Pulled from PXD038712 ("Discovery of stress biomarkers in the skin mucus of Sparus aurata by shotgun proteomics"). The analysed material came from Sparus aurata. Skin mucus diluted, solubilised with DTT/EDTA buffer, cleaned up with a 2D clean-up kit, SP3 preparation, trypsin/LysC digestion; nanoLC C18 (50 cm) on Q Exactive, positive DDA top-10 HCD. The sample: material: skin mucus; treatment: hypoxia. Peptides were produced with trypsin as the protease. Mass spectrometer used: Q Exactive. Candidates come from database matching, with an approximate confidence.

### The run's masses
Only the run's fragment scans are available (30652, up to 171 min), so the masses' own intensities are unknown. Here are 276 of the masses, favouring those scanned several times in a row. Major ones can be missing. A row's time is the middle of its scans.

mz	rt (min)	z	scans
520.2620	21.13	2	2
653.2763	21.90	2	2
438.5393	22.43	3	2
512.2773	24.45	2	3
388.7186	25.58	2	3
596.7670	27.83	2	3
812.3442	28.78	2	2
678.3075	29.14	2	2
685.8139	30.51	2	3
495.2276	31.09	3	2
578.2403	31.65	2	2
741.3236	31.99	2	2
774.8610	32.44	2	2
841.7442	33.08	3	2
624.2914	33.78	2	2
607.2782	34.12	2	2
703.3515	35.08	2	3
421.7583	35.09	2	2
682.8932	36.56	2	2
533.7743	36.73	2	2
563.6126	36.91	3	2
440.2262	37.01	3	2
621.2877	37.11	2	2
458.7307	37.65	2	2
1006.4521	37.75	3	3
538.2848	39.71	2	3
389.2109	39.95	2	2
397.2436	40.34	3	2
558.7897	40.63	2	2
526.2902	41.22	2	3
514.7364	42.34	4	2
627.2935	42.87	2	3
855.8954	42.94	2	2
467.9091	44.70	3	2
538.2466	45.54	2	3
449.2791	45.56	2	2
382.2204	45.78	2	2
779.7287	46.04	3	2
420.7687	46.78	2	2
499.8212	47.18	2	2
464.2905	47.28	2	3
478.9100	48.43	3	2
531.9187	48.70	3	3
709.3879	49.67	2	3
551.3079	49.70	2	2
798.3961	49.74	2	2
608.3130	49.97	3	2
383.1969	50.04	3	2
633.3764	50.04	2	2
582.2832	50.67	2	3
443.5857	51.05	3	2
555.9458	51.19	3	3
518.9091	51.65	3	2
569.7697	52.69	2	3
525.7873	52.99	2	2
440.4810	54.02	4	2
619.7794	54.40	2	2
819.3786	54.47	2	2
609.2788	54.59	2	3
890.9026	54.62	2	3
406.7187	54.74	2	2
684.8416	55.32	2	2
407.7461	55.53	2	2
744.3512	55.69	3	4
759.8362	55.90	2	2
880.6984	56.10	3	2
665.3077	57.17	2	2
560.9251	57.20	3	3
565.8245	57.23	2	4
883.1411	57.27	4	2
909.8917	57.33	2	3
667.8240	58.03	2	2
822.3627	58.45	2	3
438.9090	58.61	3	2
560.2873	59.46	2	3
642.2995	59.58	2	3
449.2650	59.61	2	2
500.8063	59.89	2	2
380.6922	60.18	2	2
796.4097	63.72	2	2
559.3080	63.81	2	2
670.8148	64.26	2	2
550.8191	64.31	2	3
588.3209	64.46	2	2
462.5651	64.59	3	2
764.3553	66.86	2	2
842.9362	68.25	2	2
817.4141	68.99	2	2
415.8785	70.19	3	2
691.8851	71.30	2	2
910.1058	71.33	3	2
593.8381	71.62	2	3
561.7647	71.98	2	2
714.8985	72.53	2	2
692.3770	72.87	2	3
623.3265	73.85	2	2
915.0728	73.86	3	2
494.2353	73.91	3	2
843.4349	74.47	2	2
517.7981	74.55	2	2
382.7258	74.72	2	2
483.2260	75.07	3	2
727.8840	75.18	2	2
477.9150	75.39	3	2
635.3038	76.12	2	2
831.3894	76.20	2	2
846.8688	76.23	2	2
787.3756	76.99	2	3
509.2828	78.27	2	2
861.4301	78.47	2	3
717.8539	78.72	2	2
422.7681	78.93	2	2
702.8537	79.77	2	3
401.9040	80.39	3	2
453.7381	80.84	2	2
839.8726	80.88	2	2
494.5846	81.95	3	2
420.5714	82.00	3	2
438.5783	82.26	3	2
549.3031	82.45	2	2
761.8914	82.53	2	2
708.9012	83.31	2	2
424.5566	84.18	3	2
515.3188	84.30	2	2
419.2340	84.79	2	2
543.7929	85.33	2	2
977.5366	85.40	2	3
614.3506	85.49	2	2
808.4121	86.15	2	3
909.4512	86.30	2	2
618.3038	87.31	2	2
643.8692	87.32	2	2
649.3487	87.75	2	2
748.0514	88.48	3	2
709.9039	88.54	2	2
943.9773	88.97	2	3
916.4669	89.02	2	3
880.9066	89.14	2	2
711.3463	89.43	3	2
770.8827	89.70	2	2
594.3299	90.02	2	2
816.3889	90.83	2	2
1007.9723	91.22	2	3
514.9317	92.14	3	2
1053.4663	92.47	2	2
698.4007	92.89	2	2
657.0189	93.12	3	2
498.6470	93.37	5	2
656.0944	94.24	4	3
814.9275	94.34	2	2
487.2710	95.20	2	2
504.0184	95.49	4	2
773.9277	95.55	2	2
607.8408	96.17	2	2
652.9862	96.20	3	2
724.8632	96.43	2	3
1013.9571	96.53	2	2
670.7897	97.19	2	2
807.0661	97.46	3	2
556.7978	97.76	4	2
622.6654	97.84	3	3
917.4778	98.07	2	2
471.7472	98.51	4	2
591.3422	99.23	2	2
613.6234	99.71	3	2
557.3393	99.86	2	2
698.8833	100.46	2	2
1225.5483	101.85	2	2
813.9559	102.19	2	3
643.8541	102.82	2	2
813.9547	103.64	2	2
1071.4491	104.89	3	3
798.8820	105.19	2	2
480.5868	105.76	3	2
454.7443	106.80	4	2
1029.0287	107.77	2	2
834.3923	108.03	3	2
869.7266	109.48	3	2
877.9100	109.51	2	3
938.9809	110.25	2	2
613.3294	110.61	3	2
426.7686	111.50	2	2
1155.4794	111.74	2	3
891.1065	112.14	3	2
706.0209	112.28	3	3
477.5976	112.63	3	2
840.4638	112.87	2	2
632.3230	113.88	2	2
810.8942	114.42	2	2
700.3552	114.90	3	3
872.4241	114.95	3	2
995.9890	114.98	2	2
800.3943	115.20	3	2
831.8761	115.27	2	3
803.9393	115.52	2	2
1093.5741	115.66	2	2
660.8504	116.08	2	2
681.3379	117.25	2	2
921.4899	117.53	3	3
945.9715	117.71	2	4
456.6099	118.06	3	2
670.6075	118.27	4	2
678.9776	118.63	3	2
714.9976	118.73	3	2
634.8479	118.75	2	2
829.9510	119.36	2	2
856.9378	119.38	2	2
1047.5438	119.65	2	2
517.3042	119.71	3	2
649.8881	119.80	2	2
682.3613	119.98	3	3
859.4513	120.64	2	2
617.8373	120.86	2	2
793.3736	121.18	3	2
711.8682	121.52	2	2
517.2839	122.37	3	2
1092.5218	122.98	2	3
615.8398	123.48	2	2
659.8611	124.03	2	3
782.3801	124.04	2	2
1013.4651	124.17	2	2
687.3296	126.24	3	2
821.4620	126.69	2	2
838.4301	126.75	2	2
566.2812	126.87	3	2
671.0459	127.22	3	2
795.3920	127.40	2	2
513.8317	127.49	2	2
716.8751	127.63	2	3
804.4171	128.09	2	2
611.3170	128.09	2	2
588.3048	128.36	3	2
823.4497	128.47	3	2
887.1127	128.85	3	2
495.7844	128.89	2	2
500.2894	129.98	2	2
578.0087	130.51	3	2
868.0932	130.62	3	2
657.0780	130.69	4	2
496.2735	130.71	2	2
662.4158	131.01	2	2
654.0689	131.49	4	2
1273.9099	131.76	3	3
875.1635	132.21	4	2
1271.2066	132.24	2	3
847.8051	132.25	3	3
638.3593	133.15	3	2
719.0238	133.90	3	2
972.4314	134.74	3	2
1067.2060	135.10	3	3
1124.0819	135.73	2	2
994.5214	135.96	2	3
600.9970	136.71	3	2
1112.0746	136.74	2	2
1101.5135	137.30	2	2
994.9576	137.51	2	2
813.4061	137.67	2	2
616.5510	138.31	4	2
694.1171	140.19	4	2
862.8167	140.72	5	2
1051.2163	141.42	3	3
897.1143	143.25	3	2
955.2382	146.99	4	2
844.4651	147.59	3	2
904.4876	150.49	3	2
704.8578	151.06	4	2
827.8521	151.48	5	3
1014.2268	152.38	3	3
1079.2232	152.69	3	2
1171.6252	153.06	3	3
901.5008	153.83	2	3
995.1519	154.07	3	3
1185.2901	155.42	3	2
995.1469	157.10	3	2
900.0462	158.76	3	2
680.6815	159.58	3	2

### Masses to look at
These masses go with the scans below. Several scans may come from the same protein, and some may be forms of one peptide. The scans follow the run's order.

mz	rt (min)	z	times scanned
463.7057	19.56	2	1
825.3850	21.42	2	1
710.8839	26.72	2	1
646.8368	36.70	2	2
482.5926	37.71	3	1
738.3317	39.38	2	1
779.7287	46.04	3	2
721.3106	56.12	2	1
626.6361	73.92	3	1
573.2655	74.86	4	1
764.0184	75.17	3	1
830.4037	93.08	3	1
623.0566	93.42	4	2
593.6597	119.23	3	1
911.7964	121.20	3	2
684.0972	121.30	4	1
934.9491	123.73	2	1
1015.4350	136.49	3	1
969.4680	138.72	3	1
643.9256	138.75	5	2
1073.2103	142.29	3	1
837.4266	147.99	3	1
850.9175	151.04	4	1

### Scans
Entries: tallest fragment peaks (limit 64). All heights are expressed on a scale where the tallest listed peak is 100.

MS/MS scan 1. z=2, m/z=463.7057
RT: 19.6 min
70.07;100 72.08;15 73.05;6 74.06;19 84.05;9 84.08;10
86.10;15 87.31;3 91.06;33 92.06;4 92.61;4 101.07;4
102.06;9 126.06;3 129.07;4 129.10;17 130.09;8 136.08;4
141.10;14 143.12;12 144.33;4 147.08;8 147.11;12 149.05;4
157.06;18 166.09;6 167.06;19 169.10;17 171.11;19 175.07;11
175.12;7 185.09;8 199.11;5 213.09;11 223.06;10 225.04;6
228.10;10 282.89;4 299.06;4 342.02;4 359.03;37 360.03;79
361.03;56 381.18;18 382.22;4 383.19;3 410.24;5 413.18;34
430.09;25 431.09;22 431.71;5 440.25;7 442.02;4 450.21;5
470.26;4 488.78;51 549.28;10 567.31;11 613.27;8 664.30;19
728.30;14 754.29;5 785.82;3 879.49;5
Peptide call: TPDYQM(ox)R
Assignment confidence: 0.99
From: Occludin a (OCLN, A0A671TRS2)
Annotation: 70.07 = immonium P, 74.06 = a1, 84.05 = immonium Q-NH3, 101.07 = immonium Q, 136.08 = immonium Y, 171.11 = a2, 175.12 = y1, 199.11 = b2, 381.18 = y6-CH4SO++, 413.18 = y6++, 431.71 = p-CH4SO++, 450.21 = y3, 549.28 = y4-CH4SO, 613.27 = y4, 664.30 = y5-CH4SO, 728.30 = y5

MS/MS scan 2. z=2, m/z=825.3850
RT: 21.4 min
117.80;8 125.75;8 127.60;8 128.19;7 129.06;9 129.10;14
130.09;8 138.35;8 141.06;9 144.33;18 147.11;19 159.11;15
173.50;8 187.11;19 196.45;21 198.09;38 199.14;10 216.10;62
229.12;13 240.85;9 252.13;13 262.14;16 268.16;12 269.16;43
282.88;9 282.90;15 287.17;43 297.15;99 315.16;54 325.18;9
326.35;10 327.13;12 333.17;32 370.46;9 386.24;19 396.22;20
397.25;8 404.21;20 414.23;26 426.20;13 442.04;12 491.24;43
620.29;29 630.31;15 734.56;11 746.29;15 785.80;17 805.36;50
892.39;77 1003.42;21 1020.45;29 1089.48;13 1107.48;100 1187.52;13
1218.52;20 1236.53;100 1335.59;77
Peptide call: GASVVESQSGQESAADK
Assignment confidence: 0.99
From: Neurabin-1 (ppp1r9ala, A0A671YJA8)
Annotation: 129.06 = b2, 129.10 = y1-H2O, 130.09 = y1-NH3, 147.11 = y1, 159.11 = internal SV-CO, 187.11 = internal SV, 198.09 = b3-H2O, 199.14 = internal VV, 216.10 = b3, 229.12 = internal VE, 262.14 = y2, 287.17 = a4, 297.15 = b4-H2O, 315.16 = b4, 333.17 = y3, 386.24 = a5, 396.22 = b5-H2O, 404.21 = y4, 414.23 = b5, 491.24 = y5, 620.29 = y6, 630.31 = b7, 805.36 = y8, 892.39 = y9, 1003.42 = y10-NH3, 1020.45 = y10, 1089.48 = y11-H2O, 1107.48 = y11, 1218.52 = y12-H2O, 1236.53 = y12, 1335.59 = y13

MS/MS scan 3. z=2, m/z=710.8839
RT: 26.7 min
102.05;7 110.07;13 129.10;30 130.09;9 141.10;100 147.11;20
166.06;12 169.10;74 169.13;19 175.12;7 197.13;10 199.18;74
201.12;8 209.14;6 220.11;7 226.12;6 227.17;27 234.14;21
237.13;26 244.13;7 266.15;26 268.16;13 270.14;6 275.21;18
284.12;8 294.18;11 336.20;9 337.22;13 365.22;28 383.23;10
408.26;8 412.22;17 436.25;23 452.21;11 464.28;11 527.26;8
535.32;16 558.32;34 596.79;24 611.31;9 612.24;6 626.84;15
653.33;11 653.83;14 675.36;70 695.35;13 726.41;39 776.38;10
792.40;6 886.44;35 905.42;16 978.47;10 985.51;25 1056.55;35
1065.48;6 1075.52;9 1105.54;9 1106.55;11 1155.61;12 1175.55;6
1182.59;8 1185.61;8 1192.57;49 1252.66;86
Peptide call: APPVAVC(cam)PAPADKK
Assignment confidence: 0.99
From: Calpastatin (cast, A0A671UB59)
Annotation: 129.10 = y1-H2O, 130.09 = y1-NH3, 141.10 = a2, 147.11 = y1, 169.10 = b2, 169.13 = internal PV-CO, 197.13 = internal PV, 244.13 = internal DK, 266.15 = b3, 268.16 = internal PVA, 275.21 = y2, 284.12 = internal PAD, 294.18 = internal PPV, 337.22 = a4, 365.22 = b4, 408.26 = a5, 412.22 = internal PADK, 436.25 = b5, 452.21 = internal PAPAD, 464.28 = internal PPVAV, 527.26 = internal PVAVC(cam), 535.32 = b6, 558.32 = y5, 626.84 = y12++, 675.36 = y13++, 695.35 = b7, 726.41 = y7, 792.40 = b8, 886.44 = y8, 985.51 = y9, 1056.55 = y10, 1155.61 = y11, 1252.66 = y12

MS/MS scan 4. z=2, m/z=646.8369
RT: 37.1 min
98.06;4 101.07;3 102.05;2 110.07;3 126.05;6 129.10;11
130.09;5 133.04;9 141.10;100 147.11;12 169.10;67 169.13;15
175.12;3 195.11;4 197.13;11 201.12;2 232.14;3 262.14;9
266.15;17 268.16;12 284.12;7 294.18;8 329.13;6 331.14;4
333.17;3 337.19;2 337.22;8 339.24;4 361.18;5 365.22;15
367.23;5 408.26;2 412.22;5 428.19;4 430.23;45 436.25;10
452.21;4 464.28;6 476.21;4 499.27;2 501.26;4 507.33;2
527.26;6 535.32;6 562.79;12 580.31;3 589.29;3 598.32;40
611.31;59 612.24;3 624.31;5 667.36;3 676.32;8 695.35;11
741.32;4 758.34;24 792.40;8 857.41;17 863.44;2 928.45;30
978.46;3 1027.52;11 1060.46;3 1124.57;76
Relative to scan 3, the neutral mass is about 128.09 Da lighter. Shared peaks include that scan's b2, b3, b4, b5, b6, b7, b8 and y1. Moved by the same mass: that scan's y5 to 430.23 (y4 here), y7 to 598.32 (y6 here), y8 to 758.34 (y7 here), y9 to 857.41 (y8 here), y10 to 928.45 (y9 here).
Peptide call: APPVAVC(cam)PAPADK
Assignment confidence: 0.99
From: Calpastatin (cast, A0A671UB59)
Annotation: 129.10 = y1-H2O, 130.09 = y1-NH3, 133.04 = immonium C(cam), 141.10 = a2, 147.11 = y1, 169.10 = b2, 169.13 = internal PV-CO, 195.11 = internal PP, 197.13 = internal PV, 262.14 = y2, 266.15 = b3, 268.16 = internal PVA, 284.12 = internal PAD, 294.18 = internal PPV, 329.13 = internal C(cam)PA, 331.14 = internal AVC(cam), 333.17 = y3, 337.19 = internal PAPA, 337.22 = a4, 365.22 = b4, 367.23 = internal PVAV, 408.26 = a5, 412.22 = y4-H2O, 428.19 = internal AVC(cam)P, 430.23 = y4, 436.25 = b5, 452.21 = internal PAPAD, 464.28 = internal PPVAV, 501.26 = y5, 507.33 = a6, 527.26 = internal PVAVC(cam), 535.32 = b6, 562.79 = y11++, 580.31 = y6-H2O, 598.32 = y6, 611.31 = y12++, 624.31 = internal PPVAVC(cam), 667.36 = a7, 695.35 = b7, 741.32 = y7-NH3, 758.34 = y7, 792.40 = b8, 857.41 = y8, 863.44 = b9, 928.45 = y9, 1027.52 = y10, 1124.57 = y11

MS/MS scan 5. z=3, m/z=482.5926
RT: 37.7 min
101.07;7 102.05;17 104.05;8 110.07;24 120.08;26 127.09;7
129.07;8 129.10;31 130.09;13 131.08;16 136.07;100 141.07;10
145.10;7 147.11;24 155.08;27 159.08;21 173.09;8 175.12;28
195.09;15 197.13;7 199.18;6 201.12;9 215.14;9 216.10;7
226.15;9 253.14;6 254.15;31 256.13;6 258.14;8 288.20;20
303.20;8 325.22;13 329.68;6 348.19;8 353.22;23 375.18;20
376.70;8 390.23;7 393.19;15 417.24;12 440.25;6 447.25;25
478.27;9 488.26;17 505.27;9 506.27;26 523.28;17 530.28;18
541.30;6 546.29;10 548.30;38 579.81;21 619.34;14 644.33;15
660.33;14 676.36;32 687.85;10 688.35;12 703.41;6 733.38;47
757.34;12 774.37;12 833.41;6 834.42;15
Peptide call: PGVVSTATGGATGSGVK
Assignment confidence: 0.99
From: Calpastatin (cast, A0A671UB59)
Annotation: 127.09 = a2, 129.10 = y1-H2O, 130.09 = y1-NH3, 147.11 = y1, 155.08 = b2, 216.10 = internal TGG, 226.15 = a3, 254.15 = b3, 303.20 = y3, 325.22 = a4, 329.68 = y8-H2O++, 353.22 = b4, 390.23 = y4, 440.25 = b5, 447.25 = y5, 523.28 = b6-H2O, 541.30 = b6, 548.30 = y6, 619.34 = y7, 676.36 = y8, 733.38 = y9, 834.42 = y10

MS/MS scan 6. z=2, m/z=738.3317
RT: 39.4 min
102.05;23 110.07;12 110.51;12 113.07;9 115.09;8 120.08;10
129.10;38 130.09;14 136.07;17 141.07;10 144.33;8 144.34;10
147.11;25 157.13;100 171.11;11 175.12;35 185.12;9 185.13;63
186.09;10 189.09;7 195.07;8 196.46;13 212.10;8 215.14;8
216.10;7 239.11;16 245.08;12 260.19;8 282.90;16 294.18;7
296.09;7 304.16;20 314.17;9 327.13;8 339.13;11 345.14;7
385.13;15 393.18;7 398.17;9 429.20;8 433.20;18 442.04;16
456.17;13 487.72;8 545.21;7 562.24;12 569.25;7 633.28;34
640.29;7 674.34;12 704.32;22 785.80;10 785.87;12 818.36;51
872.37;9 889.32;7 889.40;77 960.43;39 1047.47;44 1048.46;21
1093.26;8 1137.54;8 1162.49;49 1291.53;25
Peptide call: ALEDSAANAAEEER
Assignment confidence: 0.99
From: Switch-associated protein 70 (SWAP70, A0A671TIE6)
Annotation: 102.05 = immonium E, 157.13 = a2, 175.12 = y1, 185.13 = b2, 186.09 = internal AN, 245.08 = internal ED, 304.16 = y2, 314.17 = b3, 345.14 = internal DSAA, 429.20 = b4, 433.20 = y3, 562.24 = y4, 569.25 = b6-H2O, 633.28 = y5, 640.29 = b7-H2O, 704.32 = y6, 818.36 = y7, 872.37 = y8-NH3, 889.40 = y8, 960.43 = y9, 1047.47 = y10, 1162.49 = y11, 1291.53 = y12

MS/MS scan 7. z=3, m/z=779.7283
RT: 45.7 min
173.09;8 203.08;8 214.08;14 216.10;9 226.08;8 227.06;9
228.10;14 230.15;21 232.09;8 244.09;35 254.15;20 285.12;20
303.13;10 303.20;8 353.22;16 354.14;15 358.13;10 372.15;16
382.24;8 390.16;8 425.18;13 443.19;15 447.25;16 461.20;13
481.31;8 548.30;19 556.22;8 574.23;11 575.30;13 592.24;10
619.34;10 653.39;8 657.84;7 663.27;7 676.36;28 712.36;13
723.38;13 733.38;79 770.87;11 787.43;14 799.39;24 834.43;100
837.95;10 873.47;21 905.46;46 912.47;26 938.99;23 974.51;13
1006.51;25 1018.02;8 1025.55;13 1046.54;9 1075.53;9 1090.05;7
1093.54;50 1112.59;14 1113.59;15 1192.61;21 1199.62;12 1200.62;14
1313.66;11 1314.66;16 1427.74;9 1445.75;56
Compared with scan 5, this peptide measures about 891.41 Da heavier. Recurring here: that scan's y3, y5, y6, y7, y8, y9 and y10.
Peptide call: ASSGSAMATKPGVVSTATGGATGSGVK
Assignment confidence: 0.99
From: Calpastatin (cast, A0A671UB59)
Annotation: 173.09 = internal AT, 203.08 = internal AM, 214.08 = internal SSG-H2O, 216.10 = internal GSA, 228.10 = b3-H2O, 230.15 = internal TK, 232.09 = internal SSG, 254.15 = internal PGV, 285.12 = b4-H2O, 303.13 = b4, 303.20 = y3, 353.22 = internal PGVV, 372.15 = b5-H2O, 382.24 = internal KPGV, 390.16 = b5, 443.19 = b6-H2O, 447.25 = y5, 461.20 = b6, 548.30 = y6, 574.23 = b7-H2O, 592.24 = b7, 619.34 = y7, 663.27 = b8, 676.36 = y8, 723.38 = y17++, 733.38 = y9, 787.43 = y18++, 834.43 = y10, 837.95 = y19++, 873.47 = y20++, 905.46 = y11, 938.99 = y21++, 974.51 = y22++, 1006.51 = y12, 1018.02 = y23++, 1046.54 = y24++, 1075.53 = y13-H2O, 1090.05 = y25++, 1093.54 = y13, 1192.61 = y14, 1427.74 = y17-H2O, 1445.75 = y17

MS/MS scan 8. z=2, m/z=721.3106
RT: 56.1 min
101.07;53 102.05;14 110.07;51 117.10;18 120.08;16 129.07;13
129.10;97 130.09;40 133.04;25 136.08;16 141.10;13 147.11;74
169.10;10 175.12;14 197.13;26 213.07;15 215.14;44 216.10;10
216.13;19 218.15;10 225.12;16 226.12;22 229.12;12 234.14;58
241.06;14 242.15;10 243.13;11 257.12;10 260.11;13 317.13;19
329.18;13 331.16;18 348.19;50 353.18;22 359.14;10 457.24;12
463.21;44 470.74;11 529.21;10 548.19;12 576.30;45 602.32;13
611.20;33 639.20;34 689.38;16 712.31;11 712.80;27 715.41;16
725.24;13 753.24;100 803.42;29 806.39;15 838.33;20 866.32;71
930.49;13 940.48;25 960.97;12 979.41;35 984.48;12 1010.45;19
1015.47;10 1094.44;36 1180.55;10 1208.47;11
Peptide call: C(pyrocam)PTC(cam)HNILDNSK
Assignment confidence: 0.75
From: 5'-nucleotidase (NT5C3B, A0A671XPD1), if the peptide is right
Annotation: 110.07 = immonium H, 129.10 = y1-H2O, 130.09 = y1-NH3, 133.04 = immonium C(cam), 147.11 = y1, 213.07 = a2, 216.13 = y2-H2O, 229.12 = internal LD, 234.14 = y2, 241.06 = b2, 331.16 = y3-NH3, 348.19 = y3, 359.14 = internal PTC(cam), 463.21 = y4, 470.74 = y8++, 576.30 = y5, 611.20 = a5, 639.20 = b5, 689.38 = y6, 712.31 = p-H2O++, 712.80 = p-NH3++, 725.24 = a6, 753.24 = b6, 803.42 = y7, 838.33 = a7, 866.32 = b7, 940.48 = y8, 979.41 = b8, 1094.44 = b9, 1208.47 = b10

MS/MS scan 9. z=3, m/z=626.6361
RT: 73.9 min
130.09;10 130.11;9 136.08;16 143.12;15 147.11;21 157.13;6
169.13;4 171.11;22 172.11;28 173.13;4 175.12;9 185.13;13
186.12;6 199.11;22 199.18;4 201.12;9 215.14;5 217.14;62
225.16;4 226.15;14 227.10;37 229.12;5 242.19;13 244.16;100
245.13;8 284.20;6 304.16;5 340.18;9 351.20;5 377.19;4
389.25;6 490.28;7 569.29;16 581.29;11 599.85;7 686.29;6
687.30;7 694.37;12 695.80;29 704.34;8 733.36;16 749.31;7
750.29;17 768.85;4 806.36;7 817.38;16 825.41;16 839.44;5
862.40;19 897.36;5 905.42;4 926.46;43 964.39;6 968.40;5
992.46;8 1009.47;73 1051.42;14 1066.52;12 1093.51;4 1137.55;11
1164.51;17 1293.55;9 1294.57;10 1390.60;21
Peptide call: MIPELSNTSVC(cam)MRDPK
Assignment confidence: 0.99
From: 5'-nucleotidase (NT5C3B, A0A671XPD1)
Annotation: 130.09 = y1-NH3, 147.11 = y1, 217.14 = a2, 226.15 = y2-H2O, 244.16 = y2, 245.13 = b2, 340.18 = internal IPE, 704.34 = y12++, 768.85 = y13++, 806.36 = y6, 817.38 = y14++, 905.42 = y7, 992.46 = y8, 1093.51 = y9, 1294.57 = y11
Likely co-fragmented peptide: LKFENELAMR (2+, m/z 625.83): 175.12 = y1, 242.19 = b2, 377.19 = y3, 389.25 = b3, 490.28 = y4, 733.36 = y6, 862.40 = y7, 1009.47 = y8

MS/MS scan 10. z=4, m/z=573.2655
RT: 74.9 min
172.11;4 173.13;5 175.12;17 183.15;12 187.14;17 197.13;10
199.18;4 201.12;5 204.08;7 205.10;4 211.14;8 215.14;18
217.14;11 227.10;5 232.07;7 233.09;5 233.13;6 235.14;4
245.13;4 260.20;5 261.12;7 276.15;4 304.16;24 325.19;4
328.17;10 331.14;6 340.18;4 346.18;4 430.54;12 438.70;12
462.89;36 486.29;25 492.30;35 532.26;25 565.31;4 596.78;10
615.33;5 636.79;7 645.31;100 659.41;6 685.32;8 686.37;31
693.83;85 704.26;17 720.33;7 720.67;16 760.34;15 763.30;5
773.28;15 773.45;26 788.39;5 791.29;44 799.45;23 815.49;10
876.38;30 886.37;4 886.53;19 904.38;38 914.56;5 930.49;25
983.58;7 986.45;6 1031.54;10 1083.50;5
Peptide call: MGERDDSLPPEFRPTEEER
Assignment confidence: 0.99
From: Calpastatin (cast, A0A671UB59)
Annotation: 173.13 = internal SL-CO, 175.12 = y1, 183.15 = internal LP-CO, 201.12 = internal SL, 211.14 = internal LP, 227.10 = internal PE, 304.16 = y2, 430.54 = y10+++, 462.89 = y11+++, 532.26 = y8++, 596.78 = y9++, 636.79 = y10-NH3++, 645.31 = y10++, 685.32 = y11-NH3++, 693.83 = y11++, 704.26 = b6, 720.33 = y18+++, 720.67 = y18+++ isotope, 760.34 = y6, 763.30 = a7, 773.28 = b7-H2O, 791.29 = b7, 876.38 = a8, 886.37 = b8-H2O, 904.38 = b8

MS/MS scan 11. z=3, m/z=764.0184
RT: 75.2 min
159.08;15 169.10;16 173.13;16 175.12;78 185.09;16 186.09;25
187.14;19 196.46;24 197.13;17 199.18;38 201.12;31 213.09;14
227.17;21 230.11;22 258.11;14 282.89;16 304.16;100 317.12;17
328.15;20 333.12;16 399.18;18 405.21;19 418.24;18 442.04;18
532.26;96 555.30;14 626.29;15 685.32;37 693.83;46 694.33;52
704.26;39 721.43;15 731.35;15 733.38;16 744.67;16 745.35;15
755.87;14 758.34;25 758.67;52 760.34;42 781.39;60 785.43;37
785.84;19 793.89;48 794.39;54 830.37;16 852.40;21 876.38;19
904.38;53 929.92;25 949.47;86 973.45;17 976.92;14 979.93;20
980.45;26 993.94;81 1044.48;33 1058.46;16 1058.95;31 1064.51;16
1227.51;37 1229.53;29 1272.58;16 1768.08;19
Same neutral mass as scan 10, in a different charge state and at about the same time. The peaks in common include that scan's b6, b8, y1, y2, y6, y8++ and y11++.
Peptide call: MGERDDSLPPEFRPTEEER
Assignment confidence: 0.90
From: Calpastatin (cast, A0A671UB59)
Annotation: 175.12 = y1, 304.16 = y2, 328.15 = internal PTE, 532.26 = y8++, 685.32 = y11-NH3++, 693.83 = y11++, 694.33 = y11++ isotope, 704.26 = b6, 758.34 = p-NH3+++, 758.67 = p-NH3+++ isotope, 760.34 = y6, 793.89 = y13++, 794.39 = y13++ isotope, 904.38 = b8, 993.94 = b17++, 1058.46 = b18++, 1058.95 = b18++ isotope, 1227.51 = b11, 1272.58 = y10-NH3

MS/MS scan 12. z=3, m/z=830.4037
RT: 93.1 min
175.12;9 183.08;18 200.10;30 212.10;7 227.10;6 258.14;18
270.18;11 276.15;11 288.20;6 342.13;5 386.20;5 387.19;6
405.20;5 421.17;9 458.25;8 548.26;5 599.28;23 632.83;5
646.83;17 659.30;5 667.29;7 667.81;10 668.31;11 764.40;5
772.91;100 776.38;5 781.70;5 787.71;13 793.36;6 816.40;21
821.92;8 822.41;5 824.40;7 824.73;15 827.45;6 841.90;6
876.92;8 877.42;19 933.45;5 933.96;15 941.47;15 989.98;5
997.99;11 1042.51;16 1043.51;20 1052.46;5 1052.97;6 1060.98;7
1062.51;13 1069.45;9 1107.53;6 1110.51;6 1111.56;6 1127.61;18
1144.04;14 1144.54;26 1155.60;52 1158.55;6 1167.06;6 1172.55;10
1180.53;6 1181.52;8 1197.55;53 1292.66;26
Peptide call: GVLVGERDDTIHPNYRFDEEK
Assignment confidence: 0.99
From: Calpastatin (cast, A0A671UB59)
Annotation: 212.10 = internal PN, 258.14 = y2-H2O, 270.18 = b3, 276.15 = y2, 387.19 = y3-H2O, 405.20 = y3, 599.28 = y9++, 646.83 = b12++, 659.30 = y10-NH3++, 667.29 = y5, 667.81 = y10++, 668.31 = y10++ isotope, 793.36 = internal PNYRFD, 824.40 = p-H2O+++, 824.73 = p-NH3+++, 941.47 = b9, 1042.51 = b10, 1043.51 = b10 isotope, 1060.98 = y17++, 1107.53 = b19++, 1110.51 = y18++, 1127.61 = a11, 1155.60 = b11, 1158.55 = y19-NH3++, 1167.06 = y19++, 1180.53 = y9-NH3, 1197.55 = y9, 1292.66 = b12

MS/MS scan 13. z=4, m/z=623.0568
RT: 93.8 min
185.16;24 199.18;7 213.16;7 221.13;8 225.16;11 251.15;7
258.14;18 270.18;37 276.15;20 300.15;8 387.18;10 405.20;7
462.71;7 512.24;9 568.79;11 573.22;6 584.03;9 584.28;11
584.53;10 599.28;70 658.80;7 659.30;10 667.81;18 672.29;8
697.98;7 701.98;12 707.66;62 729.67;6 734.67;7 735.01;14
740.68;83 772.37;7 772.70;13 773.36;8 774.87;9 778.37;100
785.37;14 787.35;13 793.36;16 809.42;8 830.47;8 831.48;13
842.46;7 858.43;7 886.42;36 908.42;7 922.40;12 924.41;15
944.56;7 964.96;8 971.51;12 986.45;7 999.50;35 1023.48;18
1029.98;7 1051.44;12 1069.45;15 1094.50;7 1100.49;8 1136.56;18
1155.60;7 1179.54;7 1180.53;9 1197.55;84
Same neutral mass as scan 12, in a different charge state. Recurring here: that scan's b3, b11, y2, y3, y9, y9++ and y10++.
Peptide call: GVLVGERDDTIHPNYRFDEEK
Assignment confidence: 0.99
From: Calpastatin (cast, A0A671UB59)
Annotation: 185.16 = internal VL-CO, 213.16 = internal VL, 251.15 = internal IH, 258.14 = y2-H2O, 270.18 = b3, 276.15 = y2, 387.18 = y3-H2O, 405.20 = y3, 584.03 = y19++++, 584.28 = y19++++ isotope, 584.53 = y19++++ 2nd isotope, 599.28 = y9++, 658.80 = y10-H2O++, 659.30 = y10-NH3++, 667.81 = y10++, 707.66 = y17+++, 740.68 = y18+++, 774.87 = y12++, 778.37 = y19+++, 793.36 = internal PNYRFD, 986.45 = y7, 1100.49 = y8, 1155.60 = b11, 1179.54 = y9-H2O, 1180.53 = y9-NH3, 1197.55 = y9

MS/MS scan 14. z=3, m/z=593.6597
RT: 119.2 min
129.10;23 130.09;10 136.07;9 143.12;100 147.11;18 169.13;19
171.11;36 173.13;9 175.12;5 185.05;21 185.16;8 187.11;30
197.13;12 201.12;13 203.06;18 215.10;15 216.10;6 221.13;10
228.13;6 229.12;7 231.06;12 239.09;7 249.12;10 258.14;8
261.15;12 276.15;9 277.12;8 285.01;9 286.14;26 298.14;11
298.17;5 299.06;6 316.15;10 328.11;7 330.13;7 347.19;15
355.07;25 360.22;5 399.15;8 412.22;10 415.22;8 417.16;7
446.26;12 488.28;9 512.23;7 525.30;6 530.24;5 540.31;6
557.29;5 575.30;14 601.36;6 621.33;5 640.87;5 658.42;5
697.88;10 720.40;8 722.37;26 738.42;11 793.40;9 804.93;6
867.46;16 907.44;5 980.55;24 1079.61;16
Peptide call: no peptide assigned

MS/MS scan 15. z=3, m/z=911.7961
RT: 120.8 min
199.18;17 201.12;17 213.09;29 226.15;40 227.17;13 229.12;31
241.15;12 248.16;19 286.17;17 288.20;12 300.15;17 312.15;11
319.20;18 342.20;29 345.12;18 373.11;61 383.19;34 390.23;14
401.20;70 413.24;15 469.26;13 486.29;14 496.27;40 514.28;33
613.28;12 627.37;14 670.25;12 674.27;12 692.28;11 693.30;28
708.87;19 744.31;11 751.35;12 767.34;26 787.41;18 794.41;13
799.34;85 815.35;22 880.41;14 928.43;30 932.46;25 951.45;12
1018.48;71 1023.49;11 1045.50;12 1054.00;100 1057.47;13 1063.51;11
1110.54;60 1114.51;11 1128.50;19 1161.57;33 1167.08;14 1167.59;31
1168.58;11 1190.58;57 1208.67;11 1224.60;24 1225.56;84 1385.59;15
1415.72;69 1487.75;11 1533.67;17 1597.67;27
Peptide call: TALDLLAGDFETAPKPAAAATSC(cam)AAATK
Assignment confidence: 0.99
From: Calpastatin (cast, A0A671UB59)
Annotation: 199.18 = internal LL-CO, 201.12 = internal LD-CO, 226.15 = internal PK, 227.17 = internal LL, 229.12 = internal LD, 248.16 = y2, 286.17 = b3, 300.15 = internal ALD, 319.20 = y3, 342.20 = internal LDL, 383.19 = b4-H2O, 390.23 = y4, 401.20 = b4, 413.24 = internal ALDL, 486.29 = a5, 496.27 = b5-H2O, 514.28 = b5, 627.37 = b6, 794.41 = y17++, 880.41 = y9, 932.46 = y19++, 951.45 = y10, 1018.48 = y21++, 1045.50 = y22-NH3++, 1054.00 = y22++, 1110.54 = y23++, 1167.08 = y24++, 1167.59 = y24++ isotope, 1190.58 = y13, 1224.60 = y25++

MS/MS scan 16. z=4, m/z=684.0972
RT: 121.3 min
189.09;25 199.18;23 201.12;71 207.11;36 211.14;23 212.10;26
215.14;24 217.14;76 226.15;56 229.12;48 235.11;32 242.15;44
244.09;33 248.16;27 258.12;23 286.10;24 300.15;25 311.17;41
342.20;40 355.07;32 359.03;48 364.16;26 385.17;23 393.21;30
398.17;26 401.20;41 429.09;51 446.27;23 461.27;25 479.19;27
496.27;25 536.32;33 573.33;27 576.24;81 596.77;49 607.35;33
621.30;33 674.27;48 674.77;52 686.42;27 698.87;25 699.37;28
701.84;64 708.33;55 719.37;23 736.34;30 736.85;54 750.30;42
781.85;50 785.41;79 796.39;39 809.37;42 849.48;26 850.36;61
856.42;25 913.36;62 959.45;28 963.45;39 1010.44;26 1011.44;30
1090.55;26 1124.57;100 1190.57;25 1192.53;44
The same neutral mass as scan 15, at another charge and at about the same time. Shared peaks include that scan's b4, y2 and y13.
Peptide call: TALDLLAGDFETAPKPAAAATSC(cam)AAATK
Assignment confidence: 0.90
From: Calpastatin (cast, A0A671UB59)
Annotation: 248.16 = y2, 401.20 = b4, 461.27 = y5, 496.27 = b5-H2O, 621.30 = y6, 708.33 = y7, 785.41 = y17-H2O++, 809.37 = y8, 1190.57 = y13

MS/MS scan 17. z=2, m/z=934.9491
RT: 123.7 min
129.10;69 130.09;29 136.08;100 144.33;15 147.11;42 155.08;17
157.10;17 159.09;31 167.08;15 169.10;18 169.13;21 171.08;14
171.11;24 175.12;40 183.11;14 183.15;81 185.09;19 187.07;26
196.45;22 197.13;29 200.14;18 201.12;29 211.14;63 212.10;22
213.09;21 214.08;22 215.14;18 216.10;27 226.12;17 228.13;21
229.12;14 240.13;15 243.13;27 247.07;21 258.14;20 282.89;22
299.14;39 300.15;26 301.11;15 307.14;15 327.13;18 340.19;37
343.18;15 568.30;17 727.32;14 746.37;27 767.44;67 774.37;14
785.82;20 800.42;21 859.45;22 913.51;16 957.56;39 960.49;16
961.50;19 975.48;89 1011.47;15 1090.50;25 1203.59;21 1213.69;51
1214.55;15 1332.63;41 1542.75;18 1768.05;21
Peptide call: YYPIEIDPQLTMEEK
Assignment confidence: 0.90
From: a variant or close relative of 5'-nucleotidase (NT5C3B, A0A671XPD1)
Annotation: 129.10 = y1-H2O, 130.09 = y1-NH3, 136.08 = immonium Y, 147.11 = y1, 258.14 = y2-H2O, 299.14 = a2, 327.13 = b2, 340.19 = internal PIE, 568.30 = internal PIEID, 975.48 = y8, 1090.50 = y9, 1203.59 = y10, 1332.63 = y11, 1542.75 = y13

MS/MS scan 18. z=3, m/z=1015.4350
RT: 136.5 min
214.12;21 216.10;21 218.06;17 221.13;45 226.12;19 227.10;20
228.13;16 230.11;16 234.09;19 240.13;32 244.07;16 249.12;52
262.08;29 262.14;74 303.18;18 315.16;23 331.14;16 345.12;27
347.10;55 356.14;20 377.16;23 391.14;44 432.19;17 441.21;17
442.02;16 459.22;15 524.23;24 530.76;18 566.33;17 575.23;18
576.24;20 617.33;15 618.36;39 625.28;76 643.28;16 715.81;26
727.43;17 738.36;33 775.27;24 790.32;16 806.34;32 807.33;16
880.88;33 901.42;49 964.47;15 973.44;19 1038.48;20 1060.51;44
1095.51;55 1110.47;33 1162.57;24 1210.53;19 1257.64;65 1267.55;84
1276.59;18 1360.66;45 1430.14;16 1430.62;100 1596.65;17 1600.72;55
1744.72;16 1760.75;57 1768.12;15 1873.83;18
Peptide call: none found

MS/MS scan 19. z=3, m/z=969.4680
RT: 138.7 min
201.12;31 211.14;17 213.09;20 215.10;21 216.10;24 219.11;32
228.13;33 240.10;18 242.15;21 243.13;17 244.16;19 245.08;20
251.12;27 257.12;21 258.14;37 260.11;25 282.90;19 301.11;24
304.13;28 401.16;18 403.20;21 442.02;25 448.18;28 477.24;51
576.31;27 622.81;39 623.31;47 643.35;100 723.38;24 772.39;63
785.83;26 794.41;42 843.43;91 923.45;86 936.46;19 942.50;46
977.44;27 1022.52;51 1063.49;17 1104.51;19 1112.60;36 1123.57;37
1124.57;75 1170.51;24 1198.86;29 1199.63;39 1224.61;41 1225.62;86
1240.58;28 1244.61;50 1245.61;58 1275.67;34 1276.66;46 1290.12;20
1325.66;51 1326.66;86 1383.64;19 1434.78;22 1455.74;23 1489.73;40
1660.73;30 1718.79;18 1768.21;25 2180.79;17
Peptide call: SFSVIDDSNAASPSTDISGLVAEPNLSGR
Assignment confidence: 0.60
From: Neurabin-1 (ppp1r9ala, A0A671YJA8), if the peptide is right
Annotation: 304.13 = b3-H2O, 403.20 = b4-H2O, 643.35 = y6, 772.39 = y7, 843.43 = y8, 942.50 = y9, 1112.60 = y11, 1199.63 = y12

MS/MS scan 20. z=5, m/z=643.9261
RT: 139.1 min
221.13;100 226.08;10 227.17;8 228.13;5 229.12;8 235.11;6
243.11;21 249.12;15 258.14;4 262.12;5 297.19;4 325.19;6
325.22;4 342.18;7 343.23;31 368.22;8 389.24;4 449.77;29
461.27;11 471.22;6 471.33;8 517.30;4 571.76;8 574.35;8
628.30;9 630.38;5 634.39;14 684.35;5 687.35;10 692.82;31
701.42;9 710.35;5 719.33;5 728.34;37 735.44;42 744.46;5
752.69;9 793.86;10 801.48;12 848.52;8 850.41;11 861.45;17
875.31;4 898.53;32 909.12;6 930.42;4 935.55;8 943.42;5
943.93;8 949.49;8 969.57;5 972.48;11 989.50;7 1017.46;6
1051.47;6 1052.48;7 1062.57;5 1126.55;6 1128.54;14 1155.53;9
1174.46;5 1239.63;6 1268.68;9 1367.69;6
Peptide call: TFNQVEIKPEMC(cam)GHYLGEFSITYKPVK
Assignment confidence: 0.90
From: 40S ribosomal protein S15 (RPS15, A0A671UJX3)
Annotation: 221.13 = a2, 228.13 = internal QV, 229.12 = internal VE, 235.11 = internal FS, 243.11 = internal NQ, 249.12 = b2, 262.12 = internal FN, 325.22 = y3-H2O, 342.18 = internal NQV, 343.23 = y3, 368.22 = y6++, 471.22 = internal NQVE, 471.33 = y4, 634.39 = y5, 719.33 = b6, 735.44 = y6, 752.69 = y19+++, 848.52 = y7, 861.45 = y15-NH3++, 909.12 = y23+++, 935.55 = y8, 1128.54 = y19++, 1268.68 = y11

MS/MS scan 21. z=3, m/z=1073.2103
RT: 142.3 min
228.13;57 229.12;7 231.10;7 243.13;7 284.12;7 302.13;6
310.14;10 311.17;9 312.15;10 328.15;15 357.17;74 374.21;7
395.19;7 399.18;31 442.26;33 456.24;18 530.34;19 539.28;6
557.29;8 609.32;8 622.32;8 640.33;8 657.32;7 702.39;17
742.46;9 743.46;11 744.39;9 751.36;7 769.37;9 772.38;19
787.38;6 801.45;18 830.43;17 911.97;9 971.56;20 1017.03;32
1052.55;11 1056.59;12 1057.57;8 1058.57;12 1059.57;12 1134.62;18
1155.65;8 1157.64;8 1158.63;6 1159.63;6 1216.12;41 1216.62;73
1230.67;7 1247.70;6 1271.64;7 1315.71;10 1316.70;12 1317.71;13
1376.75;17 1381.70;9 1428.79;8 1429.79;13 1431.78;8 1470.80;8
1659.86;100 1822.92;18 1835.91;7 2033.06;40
Peptide call: NIEVTTEPTEAPLYPADELYGIVGDNLKR
Assignment confidence: 0.99
From: Methylcrotonoyl-CoA carboxylase beta chain, mitochondrial (MCCC2, A0A671XJV2)
Annotation: 228.13 = b2, 229.12 = internal EV, 231.10 = internal TE, 243.13 = internal IE, 284.12 = internal PAD, 302.13 = internal TEA, 310.14 = internal TEP-H2O, 328.15 = internal TEP, 357.17 = b3, 374.21 = internal PLY, 399.18 = internal PTEA, 456.24 = b4, 530.34 = y4, 539.28 = b5-H2O, 557.29 = b5, 609.32 = internal PTEAPL, 640.33 = b6-H2O, 657.32 = internal PLYPAD, 702.39 = y6, 769.37 = b7-H2O, 787.38 = b7, 801.45 = y7, 830.43 = y15++, 911.97 = y16++, 971.56 = y9, 1017.03 = y18++, 1052.55 = y19++, 1134.62 = y10, 1216.12 = y22++, 1216.62 = y22++ isotope, 1230.67 = y11-NH3, 1247.70 = y11, 1271.64 = y23-H2O++, 1376.75 = y12, 1381.70 = y25++, 1659.86 = y15, 1822.92 = y16, 2033.06 = y18

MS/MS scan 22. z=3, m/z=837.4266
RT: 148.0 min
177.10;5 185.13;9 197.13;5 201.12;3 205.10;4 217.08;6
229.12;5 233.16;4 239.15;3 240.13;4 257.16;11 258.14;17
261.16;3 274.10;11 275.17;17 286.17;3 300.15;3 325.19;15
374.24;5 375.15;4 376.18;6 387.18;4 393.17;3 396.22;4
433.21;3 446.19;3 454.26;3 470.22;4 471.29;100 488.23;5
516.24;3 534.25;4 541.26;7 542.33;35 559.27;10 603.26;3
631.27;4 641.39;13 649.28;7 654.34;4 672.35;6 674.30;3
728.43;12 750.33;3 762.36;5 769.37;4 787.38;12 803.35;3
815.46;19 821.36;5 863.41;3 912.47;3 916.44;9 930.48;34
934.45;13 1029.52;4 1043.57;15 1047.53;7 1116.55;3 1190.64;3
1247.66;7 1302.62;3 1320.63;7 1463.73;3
Peptide call: IATSDALDFLSEGFLDSSVAPVQK
Assignment confidence: 0.99
From: Calpastatin (cast, A0A671UB59)
Annotation: 177.10 = internal GF-CO, 185.13 = b2, 197.13 = internal PV, 201.12 = internal LS, 205.10 = internal GF, 217.08 = internal SE, 229.12 = internal LD, 233.16 = internal FL-CO, 257.16 = y2-H2O, 258.14 = y2-NH3, 261.16 = internal FL, 274.10 = internal SDA, 275.17 = y2, 286.17 = b3, 300.15 = internal DAL, 325.19 = internal PVQ, 374.24 = y3, 375.15 = internal ATSD, 376.18 = internal LDF, 387.18 = internal SDAL, 396.22 = internal APVQ, 433.21 = internal GFLD, 454.26 = y4-NH3, 470.22 = b5-H2O, 471.29 = y4, 488.23 = b5, 541.26 = b6-H2O, 542.33 = y5, 559.27 = b6, 641.39 = y6, 654.34 = b7-H2O, 672.35 = b7, 728.43 = y7, 769.37 = b8-H2O, 787.38 = b8, 815.46 = y8, 912.47 = y9-H2O, 916.44 = b9-H2O, 930.48 = y9, 934.45 = b9, 1029.52 = b10-H2O, 1043.57 = y10, 1047.53 = b10, 1116.55 = b11-H2O, 1190.64 = y11, 1247.66 = y12, 1302.62 = b13-H2O, 1320.63 = b13, 1463.73 = y14

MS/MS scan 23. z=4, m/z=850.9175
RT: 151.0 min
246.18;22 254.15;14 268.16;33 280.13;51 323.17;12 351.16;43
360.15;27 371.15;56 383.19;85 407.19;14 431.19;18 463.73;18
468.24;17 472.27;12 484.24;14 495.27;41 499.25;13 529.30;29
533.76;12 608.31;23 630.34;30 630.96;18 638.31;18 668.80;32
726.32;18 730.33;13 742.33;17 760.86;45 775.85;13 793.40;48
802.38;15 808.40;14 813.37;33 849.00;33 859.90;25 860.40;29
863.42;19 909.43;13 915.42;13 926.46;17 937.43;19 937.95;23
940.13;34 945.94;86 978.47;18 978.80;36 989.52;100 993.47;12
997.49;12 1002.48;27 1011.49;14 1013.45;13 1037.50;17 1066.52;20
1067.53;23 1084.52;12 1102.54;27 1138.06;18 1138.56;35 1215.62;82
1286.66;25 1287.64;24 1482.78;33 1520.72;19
Peptide call: EAPAVDPFDALASILPSADPVAPEPVYTGPEVK with a calcium ion in place of two protons (+37.947 Da); the site is not settled
Assignment confidence: 0.90
From: Calpastatin (cast, A0A671UB59)
Annotation: 246.18 = y2, 268.16 = internal PAV, 280.13 = b3-H2O, 351.16 = b4-H2O, 360.15 = internal DPF, 383.19 = internal PAVD, 431.19 = internal PFDA, 468.24 = b5, 472.27 = y4, 495.27 = y9++, 529.30 = y5, 608.31 = y11++, 630.34 = y6, 793.40 = y7, 937.43 = y18-NH3++, 945.94 = y18++, 989.52 = y9, 993.47 = y19-H2O++, 1002.48 = y19++, 1013.45 = b10, 1102.54 = y21++, 1138.06 = y22++, 1138.56 = y22++ isotope, 1215.62 = y11, 1286.66 = y12, 1482.78 = y14

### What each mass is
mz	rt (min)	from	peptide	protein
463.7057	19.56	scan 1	TPDYQM(ox)R	OCLN
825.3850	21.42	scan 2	GASVVESQSGQESAADK	ppp1r9ala
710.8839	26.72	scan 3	APPVAVC(cam)PAPADKK	cast
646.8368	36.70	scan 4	APPVAVC(cam)PAPADK	cast
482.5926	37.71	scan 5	PGVVSTATGGATGSGVK	cast
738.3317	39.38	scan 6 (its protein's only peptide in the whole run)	ALEDSAANAAEEER	SWAP70 (rests on one peptide)
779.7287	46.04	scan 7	ASSGSAMATKPGVVSTATGGATGSGVK	cast
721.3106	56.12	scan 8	C(pyrocam)PTC(cam)HNILDNSK (uncertain)	NT5C3B, if the peptide is right
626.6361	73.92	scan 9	MIPELSNTSVC(cam)MRDPK	NT5C3B
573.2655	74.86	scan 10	MGERDDSLPPEFRPTEEER	cast
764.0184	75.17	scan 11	MGERDDSLPPEFRPTEEER	cast
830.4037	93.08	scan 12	GVLVGERDDTIHPNYRFDEEK	cast
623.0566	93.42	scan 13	GVLVGERDDTIHPNYRFDEEK	cast
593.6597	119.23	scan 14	unassigned	-
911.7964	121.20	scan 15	TALDLLAGDFETAPKPAAAATSC(cam)AAATK	cast
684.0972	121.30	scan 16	TALDLLAGDFETAPKPAAAATSC(cam)AAATK	cast
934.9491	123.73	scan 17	YYPIEIDPQLTMEEK	a variant or close relative of NT5C3B
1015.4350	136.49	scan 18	unassigned	-
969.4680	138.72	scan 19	SFSVIDDSNAASPSTDISGLVAEPNLSGR (uncertain)	ppp1r9ala, if the peptide is right
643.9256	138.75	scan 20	TFNQVEIKPEMC(cam)GHYLGEFSITYKPVK	RPS15
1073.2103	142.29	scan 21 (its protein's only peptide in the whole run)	NIEVTTEPTEAPLYPADELYGIVGDNLKR	MCCC2 (rests on one peptide)
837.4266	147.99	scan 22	IATSDALDFLSEGFLDSSVAPVQK	cast
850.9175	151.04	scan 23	EAPAVDPFDALASILPSADPVAPEPVYTGPEVK plus a calcium ion in place of two protons (+37.947 Da), site not determined	cast

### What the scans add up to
- Scans 3, 4, 5, 7, 10, 11, 12, 13, 15, 16, 22 and 23: 9 peptides of Calpastatin (cast, A0A671UB59). These scans cover residues 50-76, 217-249, 422-442, 455-492, 916-934 and 956-983 of its 1064 residues.
- Scans 9 and 17: 2 peptides of 5'-nucleotidase (NT5C3B, A0A671XPD1) or of its close relatives. Scan 8 may belong here too.